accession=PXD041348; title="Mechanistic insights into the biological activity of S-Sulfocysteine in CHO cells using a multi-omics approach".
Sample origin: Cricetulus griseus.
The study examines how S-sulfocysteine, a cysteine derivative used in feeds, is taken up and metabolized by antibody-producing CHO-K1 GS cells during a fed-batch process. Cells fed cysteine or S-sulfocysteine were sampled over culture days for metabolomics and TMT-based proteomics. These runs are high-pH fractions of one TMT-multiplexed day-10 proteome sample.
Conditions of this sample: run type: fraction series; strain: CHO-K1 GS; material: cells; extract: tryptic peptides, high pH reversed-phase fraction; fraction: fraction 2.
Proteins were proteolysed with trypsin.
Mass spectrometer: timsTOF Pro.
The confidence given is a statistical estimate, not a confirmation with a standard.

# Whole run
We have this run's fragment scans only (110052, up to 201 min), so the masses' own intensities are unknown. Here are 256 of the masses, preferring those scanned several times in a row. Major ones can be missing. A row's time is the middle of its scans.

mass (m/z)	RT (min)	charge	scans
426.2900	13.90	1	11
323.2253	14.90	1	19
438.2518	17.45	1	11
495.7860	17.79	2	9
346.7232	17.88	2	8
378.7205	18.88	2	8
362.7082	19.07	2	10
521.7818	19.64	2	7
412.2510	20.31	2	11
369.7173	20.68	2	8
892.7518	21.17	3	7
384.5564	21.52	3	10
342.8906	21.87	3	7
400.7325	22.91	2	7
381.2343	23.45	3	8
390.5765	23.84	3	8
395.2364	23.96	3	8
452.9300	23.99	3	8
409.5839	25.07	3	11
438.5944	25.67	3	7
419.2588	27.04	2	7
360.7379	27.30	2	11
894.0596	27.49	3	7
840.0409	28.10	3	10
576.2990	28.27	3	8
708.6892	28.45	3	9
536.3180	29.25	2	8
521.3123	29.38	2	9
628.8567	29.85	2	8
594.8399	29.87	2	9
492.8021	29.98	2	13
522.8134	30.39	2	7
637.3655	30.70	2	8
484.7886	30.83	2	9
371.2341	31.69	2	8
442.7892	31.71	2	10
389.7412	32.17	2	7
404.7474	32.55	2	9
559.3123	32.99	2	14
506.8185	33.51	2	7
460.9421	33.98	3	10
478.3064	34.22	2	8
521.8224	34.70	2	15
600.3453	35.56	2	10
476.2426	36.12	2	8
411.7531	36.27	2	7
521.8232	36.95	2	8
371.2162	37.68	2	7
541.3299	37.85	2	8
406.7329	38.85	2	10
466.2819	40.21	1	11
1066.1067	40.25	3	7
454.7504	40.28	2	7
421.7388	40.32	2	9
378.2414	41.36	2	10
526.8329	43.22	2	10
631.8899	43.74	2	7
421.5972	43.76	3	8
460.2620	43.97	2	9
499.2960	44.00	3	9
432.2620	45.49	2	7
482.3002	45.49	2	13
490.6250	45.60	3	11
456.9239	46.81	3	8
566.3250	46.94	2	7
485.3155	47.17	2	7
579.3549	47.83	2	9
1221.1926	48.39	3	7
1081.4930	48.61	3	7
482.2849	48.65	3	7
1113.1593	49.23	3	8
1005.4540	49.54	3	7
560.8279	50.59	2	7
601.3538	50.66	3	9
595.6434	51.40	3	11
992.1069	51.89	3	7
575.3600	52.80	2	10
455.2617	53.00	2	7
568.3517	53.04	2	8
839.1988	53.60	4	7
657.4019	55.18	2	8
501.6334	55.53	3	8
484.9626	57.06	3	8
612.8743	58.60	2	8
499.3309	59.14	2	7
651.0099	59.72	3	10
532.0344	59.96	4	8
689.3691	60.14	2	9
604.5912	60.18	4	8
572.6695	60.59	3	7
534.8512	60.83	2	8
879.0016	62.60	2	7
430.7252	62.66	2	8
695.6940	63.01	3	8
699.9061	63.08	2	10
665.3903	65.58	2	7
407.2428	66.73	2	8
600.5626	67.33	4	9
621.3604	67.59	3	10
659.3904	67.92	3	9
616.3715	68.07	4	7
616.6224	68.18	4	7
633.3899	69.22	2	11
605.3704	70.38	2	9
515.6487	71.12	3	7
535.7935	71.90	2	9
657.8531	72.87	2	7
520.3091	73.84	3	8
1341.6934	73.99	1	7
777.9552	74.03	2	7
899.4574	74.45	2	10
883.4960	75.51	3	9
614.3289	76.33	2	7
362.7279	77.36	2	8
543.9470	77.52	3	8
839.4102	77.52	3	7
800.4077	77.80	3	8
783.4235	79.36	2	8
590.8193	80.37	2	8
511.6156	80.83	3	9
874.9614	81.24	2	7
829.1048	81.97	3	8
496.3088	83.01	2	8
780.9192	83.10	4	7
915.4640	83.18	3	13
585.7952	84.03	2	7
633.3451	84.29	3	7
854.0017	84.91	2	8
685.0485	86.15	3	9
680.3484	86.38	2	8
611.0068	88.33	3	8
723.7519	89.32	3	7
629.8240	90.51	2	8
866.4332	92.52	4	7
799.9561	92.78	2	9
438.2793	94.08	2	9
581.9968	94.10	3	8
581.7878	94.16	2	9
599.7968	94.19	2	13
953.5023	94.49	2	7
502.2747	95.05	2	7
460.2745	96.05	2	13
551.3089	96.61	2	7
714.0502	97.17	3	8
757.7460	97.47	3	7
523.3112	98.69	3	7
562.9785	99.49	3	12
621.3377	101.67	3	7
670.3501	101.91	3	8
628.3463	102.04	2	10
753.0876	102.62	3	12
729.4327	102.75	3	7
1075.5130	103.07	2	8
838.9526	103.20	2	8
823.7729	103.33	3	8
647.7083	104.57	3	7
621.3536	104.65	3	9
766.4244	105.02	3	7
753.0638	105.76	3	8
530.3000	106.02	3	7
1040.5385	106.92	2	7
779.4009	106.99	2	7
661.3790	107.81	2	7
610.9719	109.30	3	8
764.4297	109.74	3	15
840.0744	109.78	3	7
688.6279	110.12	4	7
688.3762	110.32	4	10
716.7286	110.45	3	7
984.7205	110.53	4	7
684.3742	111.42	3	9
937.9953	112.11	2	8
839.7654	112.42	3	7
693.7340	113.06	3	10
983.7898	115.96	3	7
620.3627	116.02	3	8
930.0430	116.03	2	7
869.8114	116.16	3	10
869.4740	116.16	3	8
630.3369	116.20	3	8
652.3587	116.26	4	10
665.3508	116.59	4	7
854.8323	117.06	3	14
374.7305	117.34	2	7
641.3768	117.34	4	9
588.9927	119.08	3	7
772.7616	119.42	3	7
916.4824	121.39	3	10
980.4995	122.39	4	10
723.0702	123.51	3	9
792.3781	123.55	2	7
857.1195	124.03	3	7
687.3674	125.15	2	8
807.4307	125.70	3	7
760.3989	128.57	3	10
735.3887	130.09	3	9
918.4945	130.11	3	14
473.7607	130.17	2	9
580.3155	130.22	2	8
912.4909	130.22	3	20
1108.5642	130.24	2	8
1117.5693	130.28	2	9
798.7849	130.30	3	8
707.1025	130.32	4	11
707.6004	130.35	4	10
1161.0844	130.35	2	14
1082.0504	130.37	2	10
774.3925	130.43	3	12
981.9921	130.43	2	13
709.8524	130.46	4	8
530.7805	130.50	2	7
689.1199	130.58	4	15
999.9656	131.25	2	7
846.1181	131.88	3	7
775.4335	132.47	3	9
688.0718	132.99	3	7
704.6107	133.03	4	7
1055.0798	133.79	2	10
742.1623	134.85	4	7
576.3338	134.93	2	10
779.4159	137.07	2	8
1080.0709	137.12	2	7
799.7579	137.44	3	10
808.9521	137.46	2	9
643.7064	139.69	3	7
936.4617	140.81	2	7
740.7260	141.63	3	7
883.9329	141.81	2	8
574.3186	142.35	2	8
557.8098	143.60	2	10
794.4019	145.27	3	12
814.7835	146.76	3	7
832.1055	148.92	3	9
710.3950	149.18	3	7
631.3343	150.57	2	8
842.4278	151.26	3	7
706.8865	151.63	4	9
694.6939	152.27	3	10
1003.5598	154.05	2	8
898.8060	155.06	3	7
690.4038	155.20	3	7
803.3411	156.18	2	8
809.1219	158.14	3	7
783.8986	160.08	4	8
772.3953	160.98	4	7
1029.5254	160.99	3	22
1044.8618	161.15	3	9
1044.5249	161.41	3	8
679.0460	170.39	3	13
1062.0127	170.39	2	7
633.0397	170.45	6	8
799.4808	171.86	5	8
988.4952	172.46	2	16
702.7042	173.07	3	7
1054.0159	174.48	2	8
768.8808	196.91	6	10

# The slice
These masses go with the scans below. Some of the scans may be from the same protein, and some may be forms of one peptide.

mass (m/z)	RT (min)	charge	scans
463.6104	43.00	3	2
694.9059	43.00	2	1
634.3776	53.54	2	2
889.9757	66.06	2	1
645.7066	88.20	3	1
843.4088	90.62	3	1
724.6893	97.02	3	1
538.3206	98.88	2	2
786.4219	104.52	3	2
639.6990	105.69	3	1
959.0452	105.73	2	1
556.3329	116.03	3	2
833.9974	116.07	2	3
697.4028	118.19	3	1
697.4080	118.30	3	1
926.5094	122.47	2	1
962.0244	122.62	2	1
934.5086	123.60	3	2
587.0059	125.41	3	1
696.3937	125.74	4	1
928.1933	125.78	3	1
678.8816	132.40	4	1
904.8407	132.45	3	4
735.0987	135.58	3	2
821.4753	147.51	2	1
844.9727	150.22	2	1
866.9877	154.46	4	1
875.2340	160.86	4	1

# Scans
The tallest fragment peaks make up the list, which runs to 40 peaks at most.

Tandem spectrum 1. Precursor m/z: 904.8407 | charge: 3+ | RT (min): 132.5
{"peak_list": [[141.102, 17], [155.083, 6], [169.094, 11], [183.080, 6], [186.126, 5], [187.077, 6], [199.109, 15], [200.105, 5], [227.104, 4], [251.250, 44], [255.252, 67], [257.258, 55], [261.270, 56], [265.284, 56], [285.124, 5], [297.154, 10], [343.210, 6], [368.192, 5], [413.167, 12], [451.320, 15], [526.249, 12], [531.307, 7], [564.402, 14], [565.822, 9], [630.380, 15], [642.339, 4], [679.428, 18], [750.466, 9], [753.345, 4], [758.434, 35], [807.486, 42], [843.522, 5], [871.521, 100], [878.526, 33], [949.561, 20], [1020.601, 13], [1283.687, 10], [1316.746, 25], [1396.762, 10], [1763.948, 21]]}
Assignments: 451.320 is y1 +K[TMTpro], 564.402 is y2 +L, 679.428 is y3 +D, 750.466 is y4 +A, 807.486 is y5 +G, 878.526 is y6 +A, 949.561 is y7 +A, 1020.601 is y8 +A, 1316.746 is y11 +PAQ, 531.307 is b2 +[TMTpro]-PE, 630.380 is b3 +V, 758.434 is b4 +Q, 871.521 is b5 +L, 1283.687 is b9, 1396.762 is b10 +L, 1763.948 is b14, 565.822 is y9-H2O++, 843.522 is a5, 199.109 is int PE-CO, 227.104 is int PE, 297.154 is int PAQ, 368.192 is int PAQA, 413.167 is int PEGE, 526.249 is int PEGEL
Plausible peptides: {"[TMTpro]-PEVQLPEGELPAQAAAGADLK[TMTpro]": "99%"}

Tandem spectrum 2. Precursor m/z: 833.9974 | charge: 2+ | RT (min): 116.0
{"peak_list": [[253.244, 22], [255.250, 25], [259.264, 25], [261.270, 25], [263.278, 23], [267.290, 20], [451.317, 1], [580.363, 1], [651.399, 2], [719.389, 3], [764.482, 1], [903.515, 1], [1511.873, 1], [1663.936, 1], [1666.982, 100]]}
Assignments: 451.317 is y1 +K[TMTpro], 580.363 is y2 +E, 651.399 is y3 +A, 764.482 is y4 +L, 719.389 is b4, 903.515 is b6 +LA, 1666.982 is p
Plausible peptides: {"[TMTpro]-LEGDLALAEK[TMTpro]": "90%"}

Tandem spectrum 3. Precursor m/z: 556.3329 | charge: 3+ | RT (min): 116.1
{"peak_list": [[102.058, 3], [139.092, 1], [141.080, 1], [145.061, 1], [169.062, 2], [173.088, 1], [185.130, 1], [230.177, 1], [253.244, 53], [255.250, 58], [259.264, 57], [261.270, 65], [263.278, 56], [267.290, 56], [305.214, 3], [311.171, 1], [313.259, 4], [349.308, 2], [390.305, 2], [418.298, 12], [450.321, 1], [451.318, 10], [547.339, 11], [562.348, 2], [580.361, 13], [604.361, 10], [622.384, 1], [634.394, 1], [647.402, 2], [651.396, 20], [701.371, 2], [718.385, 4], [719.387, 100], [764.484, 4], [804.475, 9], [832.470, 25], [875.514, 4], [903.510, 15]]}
Same neutral mass as scan 2, at another charge and at about the same time. Recurring here: that scan's b4, b6, y1, y2, y3 and y4.
Assignments: 451.318 is y1 +K[TMTpro], 580.361 is y2 +E, 651.396 is y3 +A, 764.484 is y4 +L, 418.298 is b1 +[TMTpro]-L, 547.339 is b2 +E, 604.361 is b3 +G, 719.387 is b4 +D, 832.470 is b5 +L, 903.510 is b6 +A, 562.348 is y2-H2O, 701.371 is b4-H2O, 390.305 is a1, 804.475 is a5, 875.514 is a6, 305.214 is intact tag
Plausible peptides: {"[TMTpro]-LEGDLALAEK[TMTpro]": "99%"}

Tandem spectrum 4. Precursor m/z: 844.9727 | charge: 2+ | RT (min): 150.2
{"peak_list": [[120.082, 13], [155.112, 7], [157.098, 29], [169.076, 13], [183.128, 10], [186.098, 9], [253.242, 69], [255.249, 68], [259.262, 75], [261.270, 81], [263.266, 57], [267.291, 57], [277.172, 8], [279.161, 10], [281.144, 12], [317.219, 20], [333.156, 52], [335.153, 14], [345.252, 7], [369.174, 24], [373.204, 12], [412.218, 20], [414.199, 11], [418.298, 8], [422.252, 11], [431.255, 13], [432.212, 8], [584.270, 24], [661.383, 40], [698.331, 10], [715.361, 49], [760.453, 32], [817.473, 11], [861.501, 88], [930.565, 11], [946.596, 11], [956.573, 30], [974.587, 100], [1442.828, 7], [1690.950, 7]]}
Assignments: 432.212 is y4, 715.361 is y7 +PSV, 418.298 is b1 +[TMTpro]-L, 661.383 is b4 +GAD, 760.453 is b5 +V, 861.501 is b6 +T, 974.587 is b7 +L, 1442.828 is b12, 414.199 is y4-H2O, 698.331 is y7-NH3, 956.573 is b7-H2O, 946.596 is a7, 412.218 is int PSVQ, 584.270 is int PSVQGD
Plausible peptides: {"[TMTpro]-LGADVTLPSVQGDL": "99%"}

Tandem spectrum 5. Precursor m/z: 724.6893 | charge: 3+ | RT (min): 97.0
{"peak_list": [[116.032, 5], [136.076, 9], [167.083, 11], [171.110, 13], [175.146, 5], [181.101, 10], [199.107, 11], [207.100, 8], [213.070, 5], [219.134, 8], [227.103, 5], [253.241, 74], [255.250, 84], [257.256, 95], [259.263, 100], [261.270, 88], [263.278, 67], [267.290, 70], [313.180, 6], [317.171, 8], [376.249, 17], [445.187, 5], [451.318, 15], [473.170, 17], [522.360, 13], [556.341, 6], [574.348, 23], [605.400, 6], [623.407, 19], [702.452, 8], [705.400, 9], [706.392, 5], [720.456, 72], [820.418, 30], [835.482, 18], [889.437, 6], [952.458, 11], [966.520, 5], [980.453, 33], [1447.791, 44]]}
Assignments: 451.318 is y1 +K[TMTpro], 522.360 is y2 +A, 623.407 is y3 +T, 720.456 is y4 +P, 835.482 is y5 +D, 966.520 is y6 +M, 376.249 is b1 +[TMTpro]-A, 574.348 is b3 +PT, 705.400 is b4 +M, 820.418 is b5 +D, 980.453 is b6 +C[Carbamidomethyl], 605.400 is y3-H2O, 702.452 is y4-H2O, 556.341 is b3-H2O, 952.458 is a6, 473.170 is int PEMD
Plausible peptides: {"[TMTpro]-APTMDC[Carbamidomethyl]PEMDPTAK[TMTpro]": "99%"}

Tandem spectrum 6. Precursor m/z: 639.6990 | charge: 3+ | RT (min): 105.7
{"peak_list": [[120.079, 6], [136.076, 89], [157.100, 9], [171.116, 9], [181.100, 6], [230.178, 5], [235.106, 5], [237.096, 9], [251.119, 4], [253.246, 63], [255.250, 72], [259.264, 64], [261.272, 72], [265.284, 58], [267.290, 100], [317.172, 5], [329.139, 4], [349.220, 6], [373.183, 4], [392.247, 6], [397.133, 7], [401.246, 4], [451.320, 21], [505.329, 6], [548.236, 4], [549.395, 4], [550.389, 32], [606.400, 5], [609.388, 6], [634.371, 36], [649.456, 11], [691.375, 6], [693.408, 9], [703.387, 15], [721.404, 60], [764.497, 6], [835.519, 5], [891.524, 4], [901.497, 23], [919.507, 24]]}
Assignments: 451.320 is y1 +K[TMTpro], 550.389 is y2 +V, 649.456 is y3 +V, 835.519 is y5 +AD, 392.247 is b1 +[TMTpro]-S, 505.329 is b2 +L, 634.371 is b3 +E, 721.404 is b4 +S, 919.507 is b6 +PT, 703.387 is b4-H2O, 901.497 is b6-H2O, 693.408 is a4, 548.236 is int PTYAD, 136.076 is imm. Y
Plausible peptides: {"[TMTpro]-SLESPTYADVVK[TMTpro]": "99%"}

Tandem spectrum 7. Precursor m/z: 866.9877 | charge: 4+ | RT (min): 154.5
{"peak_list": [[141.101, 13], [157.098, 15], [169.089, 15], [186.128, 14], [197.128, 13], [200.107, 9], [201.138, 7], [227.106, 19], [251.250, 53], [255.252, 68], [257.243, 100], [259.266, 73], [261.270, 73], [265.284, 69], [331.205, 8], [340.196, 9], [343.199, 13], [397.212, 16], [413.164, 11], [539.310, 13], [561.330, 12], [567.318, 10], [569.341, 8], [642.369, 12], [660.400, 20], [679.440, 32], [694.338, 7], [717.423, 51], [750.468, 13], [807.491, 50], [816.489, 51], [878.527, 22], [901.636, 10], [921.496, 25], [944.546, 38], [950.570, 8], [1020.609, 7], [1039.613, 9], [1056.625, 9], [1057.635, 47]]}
Against scan 1, this peptide measures about 752.42 Da heavier. Recurring here: scan 1's y3, y4, y5, y6 and y8.
Assignments: 679.440 is y3 +DLK[TMTpro], 750.468 is y4 +A, 807.491 is y5 +G, 878.527 is y6 +A, 1020.609 is y8 +AA, 921.496 is y16++, 561.330 is b3 +[TMTpro]-AGQ, 660.400 is b4 +V, 717.423 is b5 +G, 816.489 is b6 +V, 944.546 is b7 +Q, 1057.635 is b8 +L, 1039.613 is b8-H2O, 413.164 is int PEGE, 567.318 is int PEVQL
Plausible peptides: {"[TMTpro]-AGQVGVQLPEVQLPEGELPAQAAAGADLK[TMTpro]": "90%"}

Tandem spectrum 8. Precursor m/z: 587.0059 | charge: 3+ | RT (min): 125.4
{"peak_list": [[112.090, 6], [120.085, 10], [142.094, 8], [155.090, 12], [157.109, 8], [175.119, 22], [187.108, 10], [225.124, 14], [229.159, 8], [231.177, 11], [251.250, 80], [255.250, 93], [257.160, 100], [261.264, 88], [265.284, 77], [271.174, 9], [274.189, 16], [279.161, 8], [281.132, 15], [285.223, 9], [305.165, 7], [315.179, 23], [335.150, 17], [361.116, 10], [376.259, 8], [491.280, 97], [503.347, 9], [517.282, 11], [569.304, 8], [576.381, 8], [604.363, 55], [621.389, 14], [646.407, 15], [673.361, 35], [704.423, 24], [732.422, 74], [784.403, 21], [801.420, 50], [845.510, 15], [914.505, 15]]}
Assignments: 175.119 is y1 +R, 274.189 is y2 +V, 517.282 is y4 +QD, 673.361 is y6 +GV, 801.420 is y7 +Q, 914.505 is y8 +L, 376.259 is b1 +[TMTpro]-A, 491.280 is b2 +D, 604.363 is b3 +L, 732.422 is b4 +Q, 845.510 is b5 +L, 157.109 is y1-H2O, 257.160 is y2-NH3, 784.403 is y7-NH3, 704.423 is a4
Plausible peptides: {"[TMTpro]-ADLQLLQGVQDVR": "99%"}

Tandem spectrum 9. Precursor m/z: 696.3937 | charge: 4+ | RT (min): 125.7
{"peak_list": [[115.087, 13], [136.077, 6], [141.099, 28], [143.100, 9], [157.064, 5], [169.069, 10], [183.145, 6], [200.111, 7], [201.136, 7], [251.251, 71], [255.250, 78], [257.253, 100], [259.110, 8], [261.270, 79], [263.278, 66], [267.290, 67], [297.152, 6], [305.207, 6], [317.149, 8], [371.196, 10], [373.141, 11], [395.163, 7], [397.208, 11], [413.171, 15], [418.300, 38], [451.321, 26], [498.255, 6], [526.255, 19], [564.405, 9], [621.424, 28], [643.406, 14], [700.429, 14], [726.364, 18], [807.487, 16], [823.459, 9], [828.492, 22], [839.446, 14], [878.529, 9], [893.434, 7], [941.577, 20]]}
Assignments: 451.321 is y1 +K[TMTpro], 564.405 is y2 +L, 807.487 is y5 +GAD, 878.529 is y6 +A, 418.300 is b1 +[TMTpro]-L, 643.406 is b3 +PQ, 700.429 is b4 +G, 828.492 is b5 +Q, 941.577 is b6 +L
Plausible peptides: {"[TMTpro]-LPQGQLPEGELPAQAAAGADLK[TMTpro]": "90%"}

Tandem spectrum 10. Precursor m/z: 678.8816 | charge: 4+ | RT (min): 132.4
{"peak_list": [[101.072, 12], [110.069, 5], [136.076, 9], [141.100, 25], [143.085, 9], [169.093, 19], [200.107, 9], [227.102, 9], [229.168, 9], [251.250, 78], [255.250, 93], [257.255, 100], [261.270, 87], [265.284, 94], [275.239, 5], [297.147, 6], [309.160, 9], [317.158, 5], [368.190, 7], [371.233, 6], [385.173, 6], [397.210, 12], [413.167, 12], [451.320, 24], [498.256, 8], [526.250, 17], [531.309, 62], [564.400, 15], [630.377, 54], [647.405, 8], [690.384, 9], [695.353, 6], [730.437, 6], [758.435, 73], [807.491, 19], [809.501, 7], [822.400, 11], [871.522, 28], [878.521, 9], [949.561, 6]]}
The same neutral mass as scan 1, at another charge and at about the same time. The peaks in common include that scan's b3, b4, b5, y1, y2, y5, y6 and y7.
Assignments: 451.320 is y1 +K[TMTpro], 564.400 is y2 +L, 807.491 is y5 +GAD, 878.521 is y6 +A, 949.561 is y7 +A, 531.309 is b2 +[TMTpro]-PE, 630.377 is b3 +V, 758.435 is b4 +Q, 871.522 is b5 +L, 730.437 is a4, 368.190 is int PAQA, 397.210 is int LPEG, 413.167 is int PEGE, 526.250 is int PEGEL, 101.072 is imm. Q
Plausible peptides: {"[TMTpro]-PEVQLPEGELPAQAAAGADLK[TMTpro]": "90%"}

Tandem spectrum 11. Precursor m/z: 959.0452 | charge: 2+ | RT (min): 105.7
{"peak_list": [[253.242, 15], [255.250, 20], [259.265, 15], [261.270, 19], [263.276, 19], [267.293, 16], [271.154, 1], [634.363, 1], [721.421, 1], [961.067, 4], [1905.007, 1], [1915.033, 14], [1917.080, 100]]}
Assignments: 634.363 is b3 +[TMTpro]-SLE, 1917.080 is p
Plausible peptides: {"[TMTpro]-SLESPTYADVVK[TMTpro]": "60%"}

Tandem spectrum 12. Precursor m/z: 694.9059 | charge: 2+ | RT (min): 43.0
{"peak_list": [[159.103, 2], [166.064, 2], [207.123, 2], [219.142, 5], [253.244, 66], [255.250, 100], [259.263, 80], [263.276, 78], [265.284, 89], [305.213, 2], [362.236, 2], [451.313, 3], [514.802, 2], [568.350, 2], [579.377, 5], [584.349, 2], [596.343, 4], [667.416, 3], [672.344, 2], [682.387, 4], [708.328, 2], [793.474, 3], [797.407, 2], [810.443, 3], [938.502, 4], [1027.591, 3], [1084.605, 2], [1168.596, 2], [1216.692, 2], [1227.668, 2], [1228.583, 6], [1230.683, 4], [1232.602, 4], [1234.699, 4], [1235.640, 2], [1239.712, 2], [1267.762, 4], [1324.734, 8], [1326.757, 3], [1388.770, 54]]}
Assignments: 579.377 is y2 +QK[TMTpro], 793.474 is y4 +VD, 1027.591 is y6 +PH, 362.236 is b1 +[TMTpro]-G, 596.343 is b3 +PH, 810.443 is b5 +VD, 938.502 is b6 +Q, 568.350 is a3, 305.213 is intact tag
Plausible peptides: {"[TMTpro]-GPHVDQK[TMTpro]": "45%"}

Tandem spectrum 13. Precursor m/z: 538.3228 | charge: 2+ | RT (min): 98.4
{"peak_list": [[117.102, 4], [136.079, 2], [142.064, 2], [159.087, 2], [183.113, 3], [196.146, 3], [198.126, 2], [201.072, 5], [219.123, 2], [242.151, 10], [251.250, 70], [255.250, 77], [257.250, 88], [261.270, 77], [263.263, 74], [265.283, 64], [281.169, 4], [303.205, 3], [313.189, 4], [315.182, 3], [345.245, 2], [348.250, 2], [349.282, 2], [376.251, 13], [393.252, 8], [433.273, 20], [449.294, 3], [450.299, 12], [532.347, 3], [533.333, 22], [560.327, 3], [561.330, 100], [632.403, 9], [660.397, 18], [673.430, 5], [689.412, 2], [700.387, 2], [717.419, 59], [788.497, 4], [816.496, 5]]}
Against scan 7, the neutral mass is about 2389.29 Da lighter. Recurring here: that scan's b3, b4, b5 and b6.
Assignments: 376.251 is b1 +[TMTpro]-A, 433.273 is b2 +G, 561.330 is b3 +Q, 660.397 is b4 +V, 717.419 is b5 +G, 816.496 is b6 +V, 242.151 is y2-H2O, 533.333 is a3, 632.403 is a4, 788.497 is a6
Plausible peptides: {"[TMTpro]-AGQVGVQL": "98%"}

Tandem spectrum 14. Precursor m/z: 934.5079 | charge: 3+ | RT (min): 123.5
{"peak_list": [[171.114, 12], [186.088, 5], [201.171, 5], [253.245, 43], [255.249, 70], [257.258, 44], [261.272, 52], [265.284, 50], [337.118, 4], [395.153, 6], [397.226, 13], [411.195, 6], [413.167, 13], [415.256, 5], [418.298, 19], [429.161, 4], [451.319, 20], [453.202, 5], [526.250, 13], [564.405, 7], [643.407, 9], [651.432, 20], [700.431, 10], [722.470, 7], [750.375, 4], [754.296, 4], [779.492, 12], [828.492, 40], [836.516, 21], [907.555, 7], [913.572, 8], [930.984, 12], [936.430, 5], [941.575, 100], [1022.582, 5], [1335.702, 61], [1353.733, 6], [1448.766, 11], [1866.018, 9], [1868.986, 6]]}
Assignments: 451.319 is y1 +K[TMTpro], 564.405 is y2 +I, 651.432 is y3 +S, 722.470 is y4 +A, 779.492 is y5 +G, 836.516 is y6 +G, 907.555 is y7 +A, 1022.582 is y8 +D, 1335.702 is y11 +PTD, 930.984 is y16++, 418.298 is b1 +[TMTpro]-L, 643.407 is b3 +PQ, 700.431 is b4 +G, 828.492 is b5 +Q, 941.575 is b6 +L, 1353.733 is b10, 186.088 is int QG, 413.167 is int PEGE, 429.161 is int PTDD, 526.250 is int PEGEL
Plausible peptides: {"[TMTpro]-LPQGQLPEGELPTDDAGGASIK[TMTpro]": "99%"}

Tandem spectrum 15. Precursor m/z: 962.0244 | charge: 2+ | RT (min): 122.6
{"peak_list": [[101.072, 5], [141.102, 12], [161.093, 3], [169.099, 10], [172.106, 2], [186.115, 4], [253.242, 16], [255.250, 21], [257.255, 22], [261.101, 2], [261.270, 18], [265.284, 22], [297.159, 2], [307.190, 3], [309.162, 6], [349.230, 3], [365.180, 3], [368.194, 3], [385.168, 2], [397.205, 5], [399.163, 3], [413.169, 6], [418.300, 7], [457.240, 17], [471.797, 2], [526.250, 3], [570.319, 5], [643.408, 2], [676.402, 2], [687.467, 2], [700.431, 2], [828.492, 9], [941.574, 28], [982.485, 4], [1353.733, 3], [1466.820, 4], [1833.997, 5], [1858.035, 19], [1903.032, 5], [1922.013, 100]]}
Relative to scan 9, this peptide measures about 859.51 Da lighter. Recurring here: scan 9's b1, b3, b4, b5 and b6.
Assignments: 161.093 is y2 +AA, 457.240 is y5 +PAQ, 570.319 is y6 +L, 982.485 is y10, 418.300 is b1 +[TMTpro]-L, 643.408 is b3 +PQ, 700.431 is b4 +G, 828.492 is b5 +Q, 941.574 is b6 +L, 1353.733 is b10, 1466.820 is b11 +L, 1833.997 is b15, 368.194 is int PAQA, 397.205 is int LPEG, 413.169 is int PEGE, 526.250 is int PEGEL, 101.072 is imm. Q
Plausible peptides: {"[TMTpro]-LPQGQLPEGELPAQAA": "99%"}

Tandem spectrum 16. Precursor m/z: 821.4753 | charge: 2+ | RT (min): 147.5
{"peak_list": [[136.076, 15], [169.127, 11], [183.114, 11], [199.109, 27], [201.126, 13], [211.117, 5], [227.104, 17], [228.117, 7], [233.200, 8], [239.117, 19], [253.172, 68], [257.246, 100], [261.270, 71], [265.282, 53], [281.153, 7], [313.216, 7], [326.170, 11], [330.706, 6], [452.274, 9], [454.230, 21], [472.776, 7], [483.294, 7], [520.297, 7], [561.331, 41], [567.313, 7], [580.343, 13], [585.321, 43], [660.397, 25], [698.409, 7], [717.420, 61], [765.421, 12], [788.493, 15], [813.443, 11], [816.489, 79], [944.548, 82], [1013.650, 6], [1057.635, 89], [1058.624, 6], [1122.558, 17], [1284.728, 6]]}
Relative to scan 13, this peptide measures about 566.30 Da heavier. Shared peaks include scan 13's b3, b4, b5 and b6.
Assignments: 585.321 is y5, 698.409 is y6 +L, 561.331 is b3 +[TMTpro]-AGQ, 660.397 is b4 +V, 717.420 is b5 +G, 816.489 is b6 +V, 944.548 is b7 +Q, 1057.635 is b8 +L, 567.313 is y5-H2O, 788.493 is a6, 199.109 is int PE-CO, 227.104 is int PE, 326.170 is int PEV, 454.230 is int PEVQ
Plausible peptides: {"[TMTpro]-AGQVGVQLPEVQL": "99%"}

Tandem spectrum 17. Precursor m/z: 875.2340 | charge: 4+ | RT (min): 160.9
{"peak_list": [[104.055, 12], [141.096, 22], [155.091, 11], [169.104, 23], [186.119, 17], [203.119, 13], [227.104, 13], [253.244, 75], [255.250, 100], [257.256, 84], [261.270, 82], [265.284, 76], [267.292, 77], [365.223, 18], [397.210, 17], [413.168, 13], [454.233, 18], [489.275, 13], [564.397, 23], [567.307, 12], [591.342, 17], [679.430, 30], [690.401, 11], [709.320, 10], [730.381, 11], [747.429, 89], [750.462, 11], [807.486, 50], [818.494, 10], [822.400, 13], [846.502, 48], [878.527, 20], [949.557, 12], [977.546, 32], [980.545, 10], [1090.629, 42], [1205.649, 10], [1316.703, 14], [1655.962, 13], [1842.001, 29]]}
Against scan 1, this peptide measures about 785.41 Da heavier. Shared peaks include scan 1's y2, y3, y4, y5, y6 and y7. Moved by the same mass: that scan's b2 to 1316.703 (b10 here).
Assignments: 564.397 is y2 +LK[TMTpro], 679.430 is y3 +D, 750.462 is y4 +A, 807.486 is y5 +G, 878.527 is y6 +A, 949.557 is y7 +A, 1842.001 is y16, 591.342 is b3 +[TMTpro]-TGQ, 690.401 is b4 +V, 747.429 is b5 +G, 846.502 is b6 +V, 977.546 is b7 +M, 1090.629 is b8 +L, 1316.703 is b10 +PE, 397.210 is int LPEG, 413.168 is int PEGE, 104.055 is imm. M
Plausible peptides: {"[TMTpro]-TGQVGVMLPEVQLPEGELPAQAAAGADLK[TMTpro]": "99%"}

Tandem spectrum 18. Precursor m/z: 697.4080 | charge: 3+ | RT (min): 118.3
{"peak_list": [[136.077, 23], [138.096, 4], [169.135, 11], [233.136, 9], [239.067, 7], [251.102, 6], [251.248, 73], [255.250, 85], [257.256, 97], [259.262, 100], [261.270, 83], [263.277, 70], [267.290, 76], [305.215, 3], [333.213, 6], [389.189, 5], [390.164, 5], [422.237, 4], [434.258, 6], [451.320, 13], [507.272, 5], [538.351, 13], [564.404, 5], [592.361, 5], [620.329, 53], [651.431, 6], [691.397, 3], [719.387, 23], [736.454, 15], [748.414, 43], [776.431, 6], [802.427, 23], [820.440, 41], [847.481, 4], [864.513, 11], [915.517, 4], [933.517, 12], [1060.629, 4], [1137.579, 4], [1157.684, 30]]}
Assignments: 451.320 is y1 +K[TMTpro], 564.404 is y2 +L, 736.454 is y4 +GD, 864.513 is y5 +Q, 1060.629 is y7 +PV, 1157.684 is y8 +P, 434.258 is b1 +[TMTpro]-E, 620.329 is b3 +AD, 719.387 is b4 +V, 820.440 is b5 +T, 933.517 is b6 +L, 847.481 is y5-NH3, 802.427 is b5-H2O, 915.517 is b6-H2O, 691.397 is p-H2O+++, 422.237 is int PPVQ, 305.215 is intact tag
Plausible peptides: {"[TMTpro]-EADVTLPPVQGDLK[TMTpro]": "99%"}

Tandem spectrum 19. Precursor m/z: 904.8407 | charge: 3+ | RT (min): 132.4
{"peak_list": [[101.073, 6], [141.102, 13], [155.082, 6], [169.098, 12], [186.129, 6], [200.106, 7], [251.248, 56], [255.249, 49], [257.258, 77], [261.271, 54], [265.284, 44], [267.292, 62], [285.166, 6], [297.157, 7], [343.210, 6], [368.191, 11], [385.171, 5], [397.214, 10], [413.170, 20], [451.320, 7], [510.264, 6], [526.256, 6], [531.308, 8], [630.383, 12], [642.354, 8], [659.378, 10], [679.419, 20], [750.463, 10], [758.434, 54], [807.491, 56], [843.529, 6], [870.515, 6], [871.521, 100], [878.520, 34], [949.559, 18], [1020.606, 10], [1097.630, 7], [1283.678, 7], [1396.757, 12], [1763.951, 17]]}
The same precursor as scan 1 and at about the same time. Recurring here: scan 1's b14, y1, y3, y4, y5, y6, y7 and y8.
Assignments: 451.320 is y1 +K[TMTpro], 679.419 is y3 +DL, 750.463 is y4 +A, 807.491 is y5 +G, 878.520 is y6 +A, 949.559 is y7 +A, 1020.606 is y8 +A, 531.308 is b2 +[TMTpro]-PE, 630.383 is b3 +V, 758.434 is b4 +Q, 871.521 is b5 +L, 1097.630 is b7 +PE, 1283.678 is b9 +GE, 1396.757 is b10 +L, 1763.951 is b14, 843.529 is a5, 141.102 is int PA-CO, 169.098 is int PA, 297.157 is int PAQ, 368.191 is int PAQA, 510.264 is int PAQAAA
Plausible peptides: {"[TMTpro]-PEVQLPEGELPAQAAAGADLK[TMTpro]": "99%"}

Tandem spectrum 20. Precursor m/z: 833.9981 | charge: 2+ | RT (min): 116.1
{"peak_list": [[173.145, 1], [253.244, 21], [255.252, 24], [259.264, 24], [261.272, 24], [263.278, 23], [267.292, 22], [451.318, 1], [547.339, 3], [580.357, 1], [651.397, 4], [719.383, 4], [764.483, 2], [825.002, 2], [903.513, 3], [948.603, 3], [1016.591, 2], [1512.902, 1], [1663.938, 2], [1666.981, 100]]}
Same precursor as scan 2 and at about the same time. The peaks in common include that scan's b4, b6, y1, y2, y3 and y4.
Assignments: 451.318 is y1 +K[TMTpro], 580.357 is y2 +E, 651.397 is y3 +A, 764.483 is y4 +L, 948.603 is y6 +LA, 547.339 is b2 +[TMTpro]-LE, 719.383 is b4 +GD, 903.513 is b6 +LA, 1016.591 is b7 +L, 1666.981 is p
Plausible peptides: {"[TMTpro]-LEGDLALAEK[TMTpro]": "90%"}

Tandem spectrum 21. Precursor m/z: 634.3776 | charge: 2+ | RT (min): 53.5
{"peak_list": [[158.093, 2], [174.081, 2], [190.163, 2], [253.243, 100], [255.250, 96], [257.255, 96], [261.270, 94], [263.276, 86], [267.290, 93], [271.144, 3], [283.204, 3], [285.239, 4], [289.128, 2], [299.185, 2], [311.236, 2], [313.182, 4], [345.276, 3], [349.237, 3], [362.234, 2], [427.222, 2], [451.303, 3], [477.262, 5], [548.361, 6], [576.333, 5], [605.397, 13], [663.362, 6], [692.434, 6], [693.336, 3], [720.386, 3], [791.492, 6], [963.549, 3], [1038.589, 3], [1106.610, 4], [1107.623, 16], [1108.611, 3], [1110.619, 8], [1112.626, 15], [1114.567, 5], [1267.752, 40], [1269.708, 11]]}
Assignments: 605.397 is y3 +GPK[TMTpro], 692.434 is y4 +S, 791.492 is y5 +V, 362.234 is b1 +[TMTpro]-G, 477.262 is b2 +D, 576.333 is b3 +V, 663.362 is b4 +S, 720.386 is b5 +G, 1267.752 is p
Plausible peptides: {"[TMTpro]-GDVSGPK[TMTpro]": "90%"}

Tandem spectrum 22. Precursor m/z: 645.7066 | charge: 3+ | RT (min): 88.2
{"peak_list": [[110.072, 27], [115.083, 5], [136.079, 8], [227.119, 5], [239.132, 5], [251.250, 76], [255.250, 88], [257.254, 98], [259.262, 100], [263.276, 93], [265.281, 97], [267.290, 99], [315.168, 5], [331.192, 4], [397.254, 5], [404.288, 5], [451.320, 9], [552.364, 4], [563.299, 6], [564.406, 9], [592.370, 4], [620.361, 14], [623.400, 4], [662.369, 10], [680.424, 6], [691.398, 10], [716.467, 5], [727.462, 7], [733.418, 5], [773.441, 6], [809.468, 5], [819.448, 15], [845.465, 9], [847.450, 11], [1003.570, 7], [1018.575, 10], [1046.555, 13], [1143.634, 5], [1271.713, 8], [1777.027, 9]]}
Assignments: 451.320 is y1 +K[TMTpro], 623.400 is y3 +TA, 680.424 is y4 +G, 809.468 is y5 +E, 1003.570 is y7 +PP, 404.288 is b1 +[TMTpro]-V, 620.361 is b3 +SE, 691.398 is b4 +A, 819.448 is b5 +Q, 592.370 is a3
Plausible peptides: {"[TMTpro]-VSEAQLPPEGTAK[TMTpro]": "90%"}

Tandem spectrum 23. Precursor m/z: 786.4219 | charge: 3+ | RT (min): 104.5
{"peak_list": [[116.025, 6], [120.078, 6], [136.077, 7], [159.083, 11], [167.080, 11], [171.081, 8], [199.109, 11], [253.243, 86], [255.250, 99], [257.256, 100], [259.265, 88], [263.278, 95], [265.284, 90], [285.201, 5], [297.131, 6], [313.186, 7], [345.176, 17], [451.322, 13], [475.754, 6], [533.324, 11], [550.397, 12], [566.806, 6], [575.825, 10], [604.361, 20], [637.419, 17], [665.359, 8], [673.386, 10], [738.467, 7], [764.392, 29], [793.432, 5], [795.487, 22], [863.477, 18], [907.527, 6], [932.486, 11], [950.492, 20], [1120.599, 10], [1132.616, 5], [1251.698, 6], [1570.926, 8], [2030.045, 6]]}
Assignments: 451.322 is y1 +K[TMTpro], 637.419 is y3 +SV, 738.467 is y4 +T, 795.487 is y5 +G, 533.324 is b2 +[TMTpro]-VE, 604.361 is b3 +A, 764.392 is b4 +C[Carbamidomethyl], 950.492 is b6 +VS, 1120.599 is b8 +LG, 1132.616 is y8-H2O, 566.806 is y8-H2O++, 932.486 is b6-H2O, 345.176 is int SLGS
Plausible peptides: {"[TMTpro]-VEAC[Carbamidomethyl]VSLGSPEEGTSVK[TMTpro]": "99%"}

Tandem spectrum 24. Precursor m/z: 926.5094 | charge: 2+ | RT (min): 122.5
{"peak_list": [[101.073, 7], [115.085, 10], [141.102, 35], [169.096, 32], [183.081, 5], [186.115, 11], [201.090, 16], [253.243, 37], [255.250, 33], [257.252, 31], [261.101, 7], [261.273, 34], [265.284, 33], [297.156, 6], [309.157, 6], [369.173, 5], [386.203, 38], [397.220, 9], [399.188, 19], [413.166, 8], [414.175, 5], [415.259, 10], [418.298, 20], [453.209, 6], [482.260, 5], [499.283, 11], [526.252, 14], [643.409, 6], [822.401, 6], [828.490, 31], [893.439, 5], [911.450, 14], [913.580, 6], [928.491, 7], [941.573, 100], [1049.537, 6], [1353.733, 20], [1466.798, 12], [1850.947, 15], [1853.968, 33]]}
Relative to scan 15, the neutral mass is about 71.03 Da lighter. Shared peaks include scan 15's b1, b3, b5, b6 and b10. Moved by the same mass: that scan's y5 to 386.203 (y4 here), y6 to 499.283 (y5 here), y10 to 911.450 (y9 here).
Assignments: 386.203 is y4, 499.283 is y5 +L, 911.450 is y9, 418.298 is b1 +[TMTpro]-L, 643.409 is b3 +PQ, 828.490 is b5 +GQ, 941.573 is b6 +L, 1353.733 is b10, 369.173 is y4-NH3, 482.260 is y5-NH3, 893.439 is y9-H2O, 913.580 is a6, 297.156 is int PAQ, 413.166 is int PEGE, 526.252 is int PEGEL
Plausible peptides: {"[TMTpro]-LPQGQLPEGELPAQA": "90%"}

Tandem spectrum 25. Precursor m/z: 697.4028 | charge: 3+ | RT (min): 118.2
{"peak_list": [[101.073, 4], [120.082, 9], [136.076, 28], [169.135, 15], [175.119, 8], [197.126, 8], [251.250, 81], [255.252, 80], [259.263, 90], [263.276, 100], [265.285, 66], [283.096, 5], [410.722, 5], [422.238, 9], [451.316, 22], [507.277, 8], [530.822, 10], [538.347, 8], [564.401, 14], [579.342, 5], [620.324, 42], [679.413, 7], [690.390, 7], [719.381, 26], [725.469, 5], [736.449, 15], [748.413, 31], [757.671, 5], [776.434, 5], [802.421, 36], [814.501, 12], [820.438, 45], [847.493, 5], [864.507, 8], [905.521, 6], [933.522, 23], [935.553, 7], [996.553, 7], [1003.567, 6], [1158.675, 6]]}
The same precursor as scan 18 and at about the same time. Recurring here: scan 18's b3, b4, b5, b6, y1, y2, y4 and y5.
Assignments: 451.316 is y1 +K[TMTpro], 564.401 is y2 +L, 736.449 is y4 +GD, 864.507 is y5 +Q, 530.822 is y7++ +PV, 579.342 is y8++ +P, 620.324 is b3 +[TMTpro]-EAD, 719.381 is b4 +V, 820.438 is b5 +T, 933.522 is b6 +L, 847.493 is y5-NH3, 802.421 is b5-H2O, 905.521 is a6, 422.238 is int PPVQ
Plausible peptides: {"[TMTpro]-EADVTLPPVQGDLK[TMTpro]": "99%"}

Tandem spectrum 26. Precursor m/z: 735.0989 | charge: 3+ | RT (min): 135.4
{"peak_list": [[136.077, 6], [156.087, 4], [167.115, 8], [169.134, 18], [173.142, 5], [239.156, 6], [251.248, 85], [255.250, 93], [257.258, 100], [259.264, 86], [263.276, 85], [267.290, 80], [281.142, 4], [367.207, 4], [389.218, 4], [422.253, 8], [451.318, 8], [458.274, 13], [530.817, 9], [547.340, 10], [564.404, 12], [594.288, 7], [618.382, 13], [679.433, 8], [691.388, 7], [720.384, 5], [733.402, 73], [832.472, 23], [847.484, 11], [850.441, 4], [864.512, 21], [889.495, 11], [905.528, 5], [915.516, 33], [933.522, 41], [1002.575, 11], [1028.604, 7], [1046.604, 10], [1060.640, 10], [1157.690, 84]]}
Compared with scan 18, the neutral mass is about 113.07 Da heavier. Shared peaks include that scan's y1, y2, y5, y7 and y8. Moved by the same mass: that scan's b1 to 547.340 (b2 here), b3 to 733.402 (b4 here), b4 to 832.472 (b5 here), b5 to 933.522 (b6 here), b6 to 1046.604 (b7 here).
Assignments: 451.318 is y1 +K[TMTpro], 564.404 is y2 +L, 679.433 is y3 +D, 864.512 is y5 +QG, 1060.640 is y7 +PV, 530.817 is y7++, 1157.690 is y8 +P, 547.340 is b2 +[TMTpro]-LE, 618.382 is b3 +A, 733.402 is b4 +D, 832.472 is b5 +V, 933.522 is b6 +T, 1046.604 is b7 +L, 847.484 is y5-NH3, 915.516 is b6-H2O, 1028.604 is b7-H2O, 905.528 is a6, 594.288 is int PPVQGD
Plausible peptides: {"[TMTpro]-LEADVTLPPVQGDLK[TMTpro]": "99%"}

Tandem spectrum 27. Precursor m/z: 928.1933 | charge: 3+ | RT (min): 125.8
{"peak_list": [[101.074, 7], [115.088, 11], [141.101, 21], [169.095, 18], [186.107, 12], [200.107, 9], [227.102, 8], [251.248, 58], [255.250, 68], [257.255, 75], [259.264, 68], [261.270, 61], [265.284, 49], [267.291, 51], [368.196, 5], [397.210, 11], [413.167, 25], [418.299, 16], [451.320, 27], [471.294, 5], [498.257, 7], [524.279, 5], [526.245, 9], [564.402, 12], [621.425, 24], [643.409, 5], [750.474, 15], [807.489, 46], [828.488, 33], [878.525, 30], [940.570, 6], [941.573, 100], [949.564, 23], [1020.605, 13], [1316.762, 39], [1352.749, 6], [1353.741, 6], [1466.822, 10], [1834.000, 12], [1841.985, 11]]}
The same neutral mass as scan 9, in a different charge state and at about the same time. Shared peaks include that scan's b1, b3, b5, b6, y1, y2, y5 and y6.
Assignments: 451.320 is y1 +K[TMTpro], 564.402 is y2 +L, 750.474 is y4 +AD, 807.489 is y5 +G, 878.525 is y6 +A, 949.564 is y7 +A, 1020.605 is y8 +A, 1316.762 is y11 +PAQ, 1841.985 is y16, 418.299 is b1 +[TMTpro]-L, 643.409 is b3 +PQ, 828.488 is b5 +GQ, 941.573 is b6 +L, 1353.741 is b10, 1466.822 is b11 +L, 1834.000 is b15, 397.210 is int LPEG, 413.167 is int PEGE, 524.279 is int PQGQL
Plausible peptides: {"[TMTpro]-LPQGQLPEGELPAQAAAGADLK[TMTpro]": "99%"}

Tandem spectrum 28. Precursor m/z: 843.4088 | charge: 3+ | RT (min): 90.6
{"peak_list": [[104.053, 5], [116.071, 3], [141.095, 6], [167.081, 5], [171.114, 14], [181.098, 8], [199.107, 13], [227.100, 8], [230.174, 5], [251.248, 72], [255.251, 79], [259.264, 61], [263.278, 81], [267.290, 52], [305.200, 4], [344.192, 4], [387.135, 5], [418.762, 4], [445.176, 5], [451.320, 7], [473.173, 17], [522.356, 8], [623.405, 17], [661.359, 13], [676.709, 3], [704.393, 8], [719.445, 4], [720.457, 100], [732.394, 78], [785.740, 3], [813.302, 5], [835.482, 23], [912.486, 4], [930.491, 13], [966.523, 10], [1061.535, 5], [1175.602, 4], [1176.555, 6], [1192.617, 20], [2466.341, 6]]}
Against scan 5, this peptide measures about 356.16 Da heavier. The peaks in common include that scan's y1, y2, y3, y4, y5 and y6. Moved by the same mass: scan 5's b1 to 732.394 (b5 here), b3 to 930.491 (b7 here), b4 to 1061.535 (b8 here), b5 to 1176.555 (b9 here).
Assignments: 451.320 is y1 +K[TMTpro], 522.356 is y2 +A, 623.405 is y3 +T, 720.457 is y4 +P, 835.482 is y5 +D, 966.523 is y6 +M, 1192.617 is y8 +PE, 661.359 is b4, 732.394 is b5 +A, 930.491 is b7 +PT, 1061.535 is b8 +M, 1176.555 is b9 +D, 1175.602 is y8-NH3, 912.486 is b7-H2O, 387.135 is int C[Carbamidomethyl]PE, 445.176 is int PTMD, 104.053 is imm. M
Plausible peptides: {"[TMTpro]-QGGNAPTMDC[Carbamidomethyl]PEMDPTAK[TMTpro]": "99%"}

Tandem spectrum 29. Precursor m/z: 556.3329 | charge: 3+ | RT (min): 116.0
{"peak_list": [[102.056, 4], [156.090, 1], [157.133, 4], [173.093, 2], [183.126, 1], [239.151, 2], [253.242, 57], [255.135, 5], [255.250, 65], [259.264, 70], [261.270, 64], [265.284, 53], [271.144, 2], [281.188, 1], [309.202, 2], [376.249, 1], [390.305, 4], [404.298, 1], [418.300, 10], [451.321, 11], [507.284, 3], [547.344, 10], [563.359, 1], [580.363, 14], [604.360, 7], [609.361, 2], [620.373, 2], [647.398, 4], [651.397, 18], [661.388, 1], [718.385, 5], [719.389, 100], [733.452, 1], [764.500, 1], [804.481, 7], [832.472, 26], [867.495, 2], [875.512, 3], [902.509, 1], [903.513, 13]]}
Same precursor as scan 3 and at about the same time. Shared peaks include scan 3's b2, b3, b4, b5, b6, y1, y2 and y3.
Assignments: 451.321 is y1 +K[TMTpro], 580.363 is y2 +E, 651.397 is y3 +A, 418.300 is b1 +[TMTpro]-L, 547.344 is b2 +E, 604.360 is b3 +G, 719.389 is b4 +D, 832.472 is b5 +L, 903.513 is b6 +A, 390.305 is a1, 804.481 is a5, 875.512 is a6, 102.056 is imm. E
Plausible peptides: {"[TMTpro]-LEGDLALAEK[TMTpro]": "99%"}

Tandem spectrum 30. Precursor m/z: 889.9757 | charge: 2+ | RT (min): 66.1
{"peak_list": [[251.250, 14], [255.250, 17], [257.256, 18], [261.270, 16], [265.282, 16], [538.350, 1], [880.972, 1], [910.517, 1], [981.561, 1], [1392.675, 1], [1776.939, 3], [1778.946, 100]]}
Assignments: 538.350 is y2 +SK[TMTpro], 910.517 is y6, 981.561 is y7 +A, 880.972 is p-H2O++, 1778.946 is p
Plausible peptides: {"[TMTpro]-SSSMTAEATASK[TMTpro]": "90%"}

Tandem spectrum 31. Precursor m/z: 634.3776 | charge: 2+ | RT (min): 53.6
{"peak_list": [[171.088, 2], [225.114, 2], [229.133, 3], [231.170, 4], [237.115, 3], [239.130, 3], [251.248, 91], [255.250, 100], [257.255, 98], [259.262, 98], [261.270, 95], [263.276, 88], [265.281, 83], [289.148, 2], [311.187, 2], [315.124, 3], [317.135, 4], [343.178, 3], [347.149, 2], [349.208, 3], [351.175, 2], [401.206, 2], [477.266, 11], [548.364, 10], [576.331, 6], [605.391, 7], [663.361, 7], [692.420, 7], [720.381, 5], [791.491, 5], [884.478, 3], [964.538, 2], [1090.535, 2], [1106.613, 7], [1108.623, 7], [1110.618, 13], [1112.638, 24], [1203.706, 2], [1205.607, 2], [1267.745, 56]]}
The same precursor as scan 21 and at about the same time. Shared peaks include that scan's b2, b3, b4, b5, y3, y4 and y5.
Assignments: 548.364 is y2 +PK[TMTpro], 605.391 is y3 +G, 692.420 is y4 +S, 791.491 is y5 +V, 477.266 is b2 +[TMTpro]-GD, 576.331 is b3 +V, 663.361 is b4 +S, 720.381 is b5 +G, 1267.745 is p
Plausible peptides: {"[TMTpro]-GDVSGPK[TMTpro]": "90%"}

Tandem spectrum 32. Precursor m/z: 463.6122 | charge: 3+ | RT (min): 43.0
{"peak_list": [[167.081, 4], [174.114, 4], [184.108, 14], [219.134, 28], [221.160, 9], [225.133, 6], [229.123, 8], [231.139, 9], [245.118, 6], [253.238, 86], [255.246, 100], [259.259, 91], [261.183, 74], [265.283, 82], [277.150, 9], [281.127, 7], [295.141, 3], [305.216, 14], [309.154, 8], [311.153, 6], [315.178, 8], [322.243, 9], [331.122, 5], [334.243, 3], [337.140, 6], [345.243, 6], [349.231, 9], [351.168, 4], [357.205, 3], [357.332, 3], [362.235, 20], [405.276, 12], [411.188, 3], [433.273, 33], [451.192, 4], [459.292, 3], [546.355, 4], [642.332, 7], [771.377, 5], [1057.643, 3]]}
Assignments: no ion series assigned
Plausible peptides: unassigned

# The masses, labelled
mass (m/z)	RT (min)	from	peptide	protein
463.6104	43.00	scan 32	unassigned	-
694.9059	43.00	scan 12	[TMTpro]-GPHVDQK[TMTpro] (only a guess)	Ahnak2, if the peptide is right
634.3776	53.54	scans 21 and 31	[TMTpro]-GDVSGPK[TMTpro]	Ahnak2
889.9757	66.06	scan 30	[TMTpro]-SSSMTAEATASK[TMTpro]	Ahnak2
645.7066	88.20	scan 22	[TMTpro]-VSEAQLPPEGTAK[TMTpro]	Ahnak2
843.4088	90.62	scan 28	[TMTpro]-QGGNAPTMDC[Carbamidomethyl]PEMDPTAK[TMTpro]	Ahnak2
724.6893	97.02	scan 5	[TMTpro]-APTMDC[Carbamidomethyl]PEMDPTAK[TMTpro]	Ahnak2
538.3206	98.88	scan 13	[TMTpro]-AGQVGVQL	Ahnak2
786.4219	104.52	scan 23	[TMTpro]-VEAC[Carbamidomethyl]VSLGSPEEGTSVK[TMTpro]	Ahnak2
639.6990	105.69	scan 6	[TMTpro]-SLESPTYADVVK[TMTpro]	Ahnak2
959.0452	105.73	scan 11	[TMTpro]-SLESPTYADVVK[TMTpro] (uncertain)	Ahnak2, if the peptide is right
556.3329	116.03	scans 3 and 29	[TMTpro]-LEGDLALAEK[TMTpro]	Ahnak2
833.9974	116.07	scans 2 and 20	[TMTpro]-LEGDLALAEK[TMTpro]	Ahnak2
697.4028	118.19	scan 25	[TMTpro]-EADVTLPPVQGDLK[TMTpro]	Ahnak2
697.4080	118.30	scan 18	[TMTpro]-EADVTLPPVQGDLK[TMTpro]	Ahnak2
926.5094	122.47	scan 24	[TMTpro]-LPQGQLPEGELPAQA	Ahnak2
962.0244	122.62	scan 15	[TMTpro]-LPQGQLPEGELPAQAA	Ahnak2
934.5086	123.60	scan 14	[TMTpro]-LPQGQLPEGELPTDDAGGASIK[TMTpro]	Ahnak2
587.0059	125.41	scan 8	[TMTpro]-ADLQLLQGVQDVR	Ahnak2
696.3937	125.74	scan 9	[TMTpro]-LPQGQLPEGELPAQAAAGADLK[TMTpro]	Ahnak2
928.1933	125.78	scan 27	[TMTpro]-LPQGQLPEGELPAQAAAGADLK[TMTpro]	Ahnak2
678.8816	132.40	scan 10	[TMTpro]-PEVQLPEGELPAQAAAGADLK[TMTpro]	Ahnak2
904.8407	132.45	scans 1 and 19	[TMTpro]-PEVQLPEGELPAQAAAGADLK[TMTpro]	Ahnak2
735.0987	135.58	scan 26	[TMTpro]-LEADVTLPPVQGDLK[TMTpro]	Ahnak2
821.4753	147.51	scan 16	[TMTpro]-AGQVGVQLPEVQL	Ahnak2
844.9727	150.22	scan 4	[TMTpro]-LGADVTLPSVQGDL	Ahnak2
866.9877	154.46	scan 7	[TMTpro]-AGQVGVQLPEVQLPEGELPAQAAAGADLK[TMTpro]	Ahnak2
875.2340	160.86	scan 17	[TMTpro]-TGQVGVMLPEVQLPEGELPAQAAAGADLK[TMTpro]	Ahnak2

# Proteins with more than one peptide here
- Scans 1, 2, 3, 4, 5, 6, 7, 8, 9, 10, 13, 14, 15, 16, 17, 18, 19, 20, 21, 22, 23, 24, 25, 26, 27, 28, 29, 30 and 31: 21 peptides of Protein AHNAK2 isoform X2 (Ahnak2, A0A9J7FZR3). These scans cover residues 863-878, 995-1009, 1026-1054, 1116-1125, 1165-1178, 1699-1727, 3718-3739, 5220-5241, 5278-5284, 5540-5564, 5598-5615, 5683-5711 and 5755-5767 of its 6223 residues. Scans 11 and 12 may belong here too.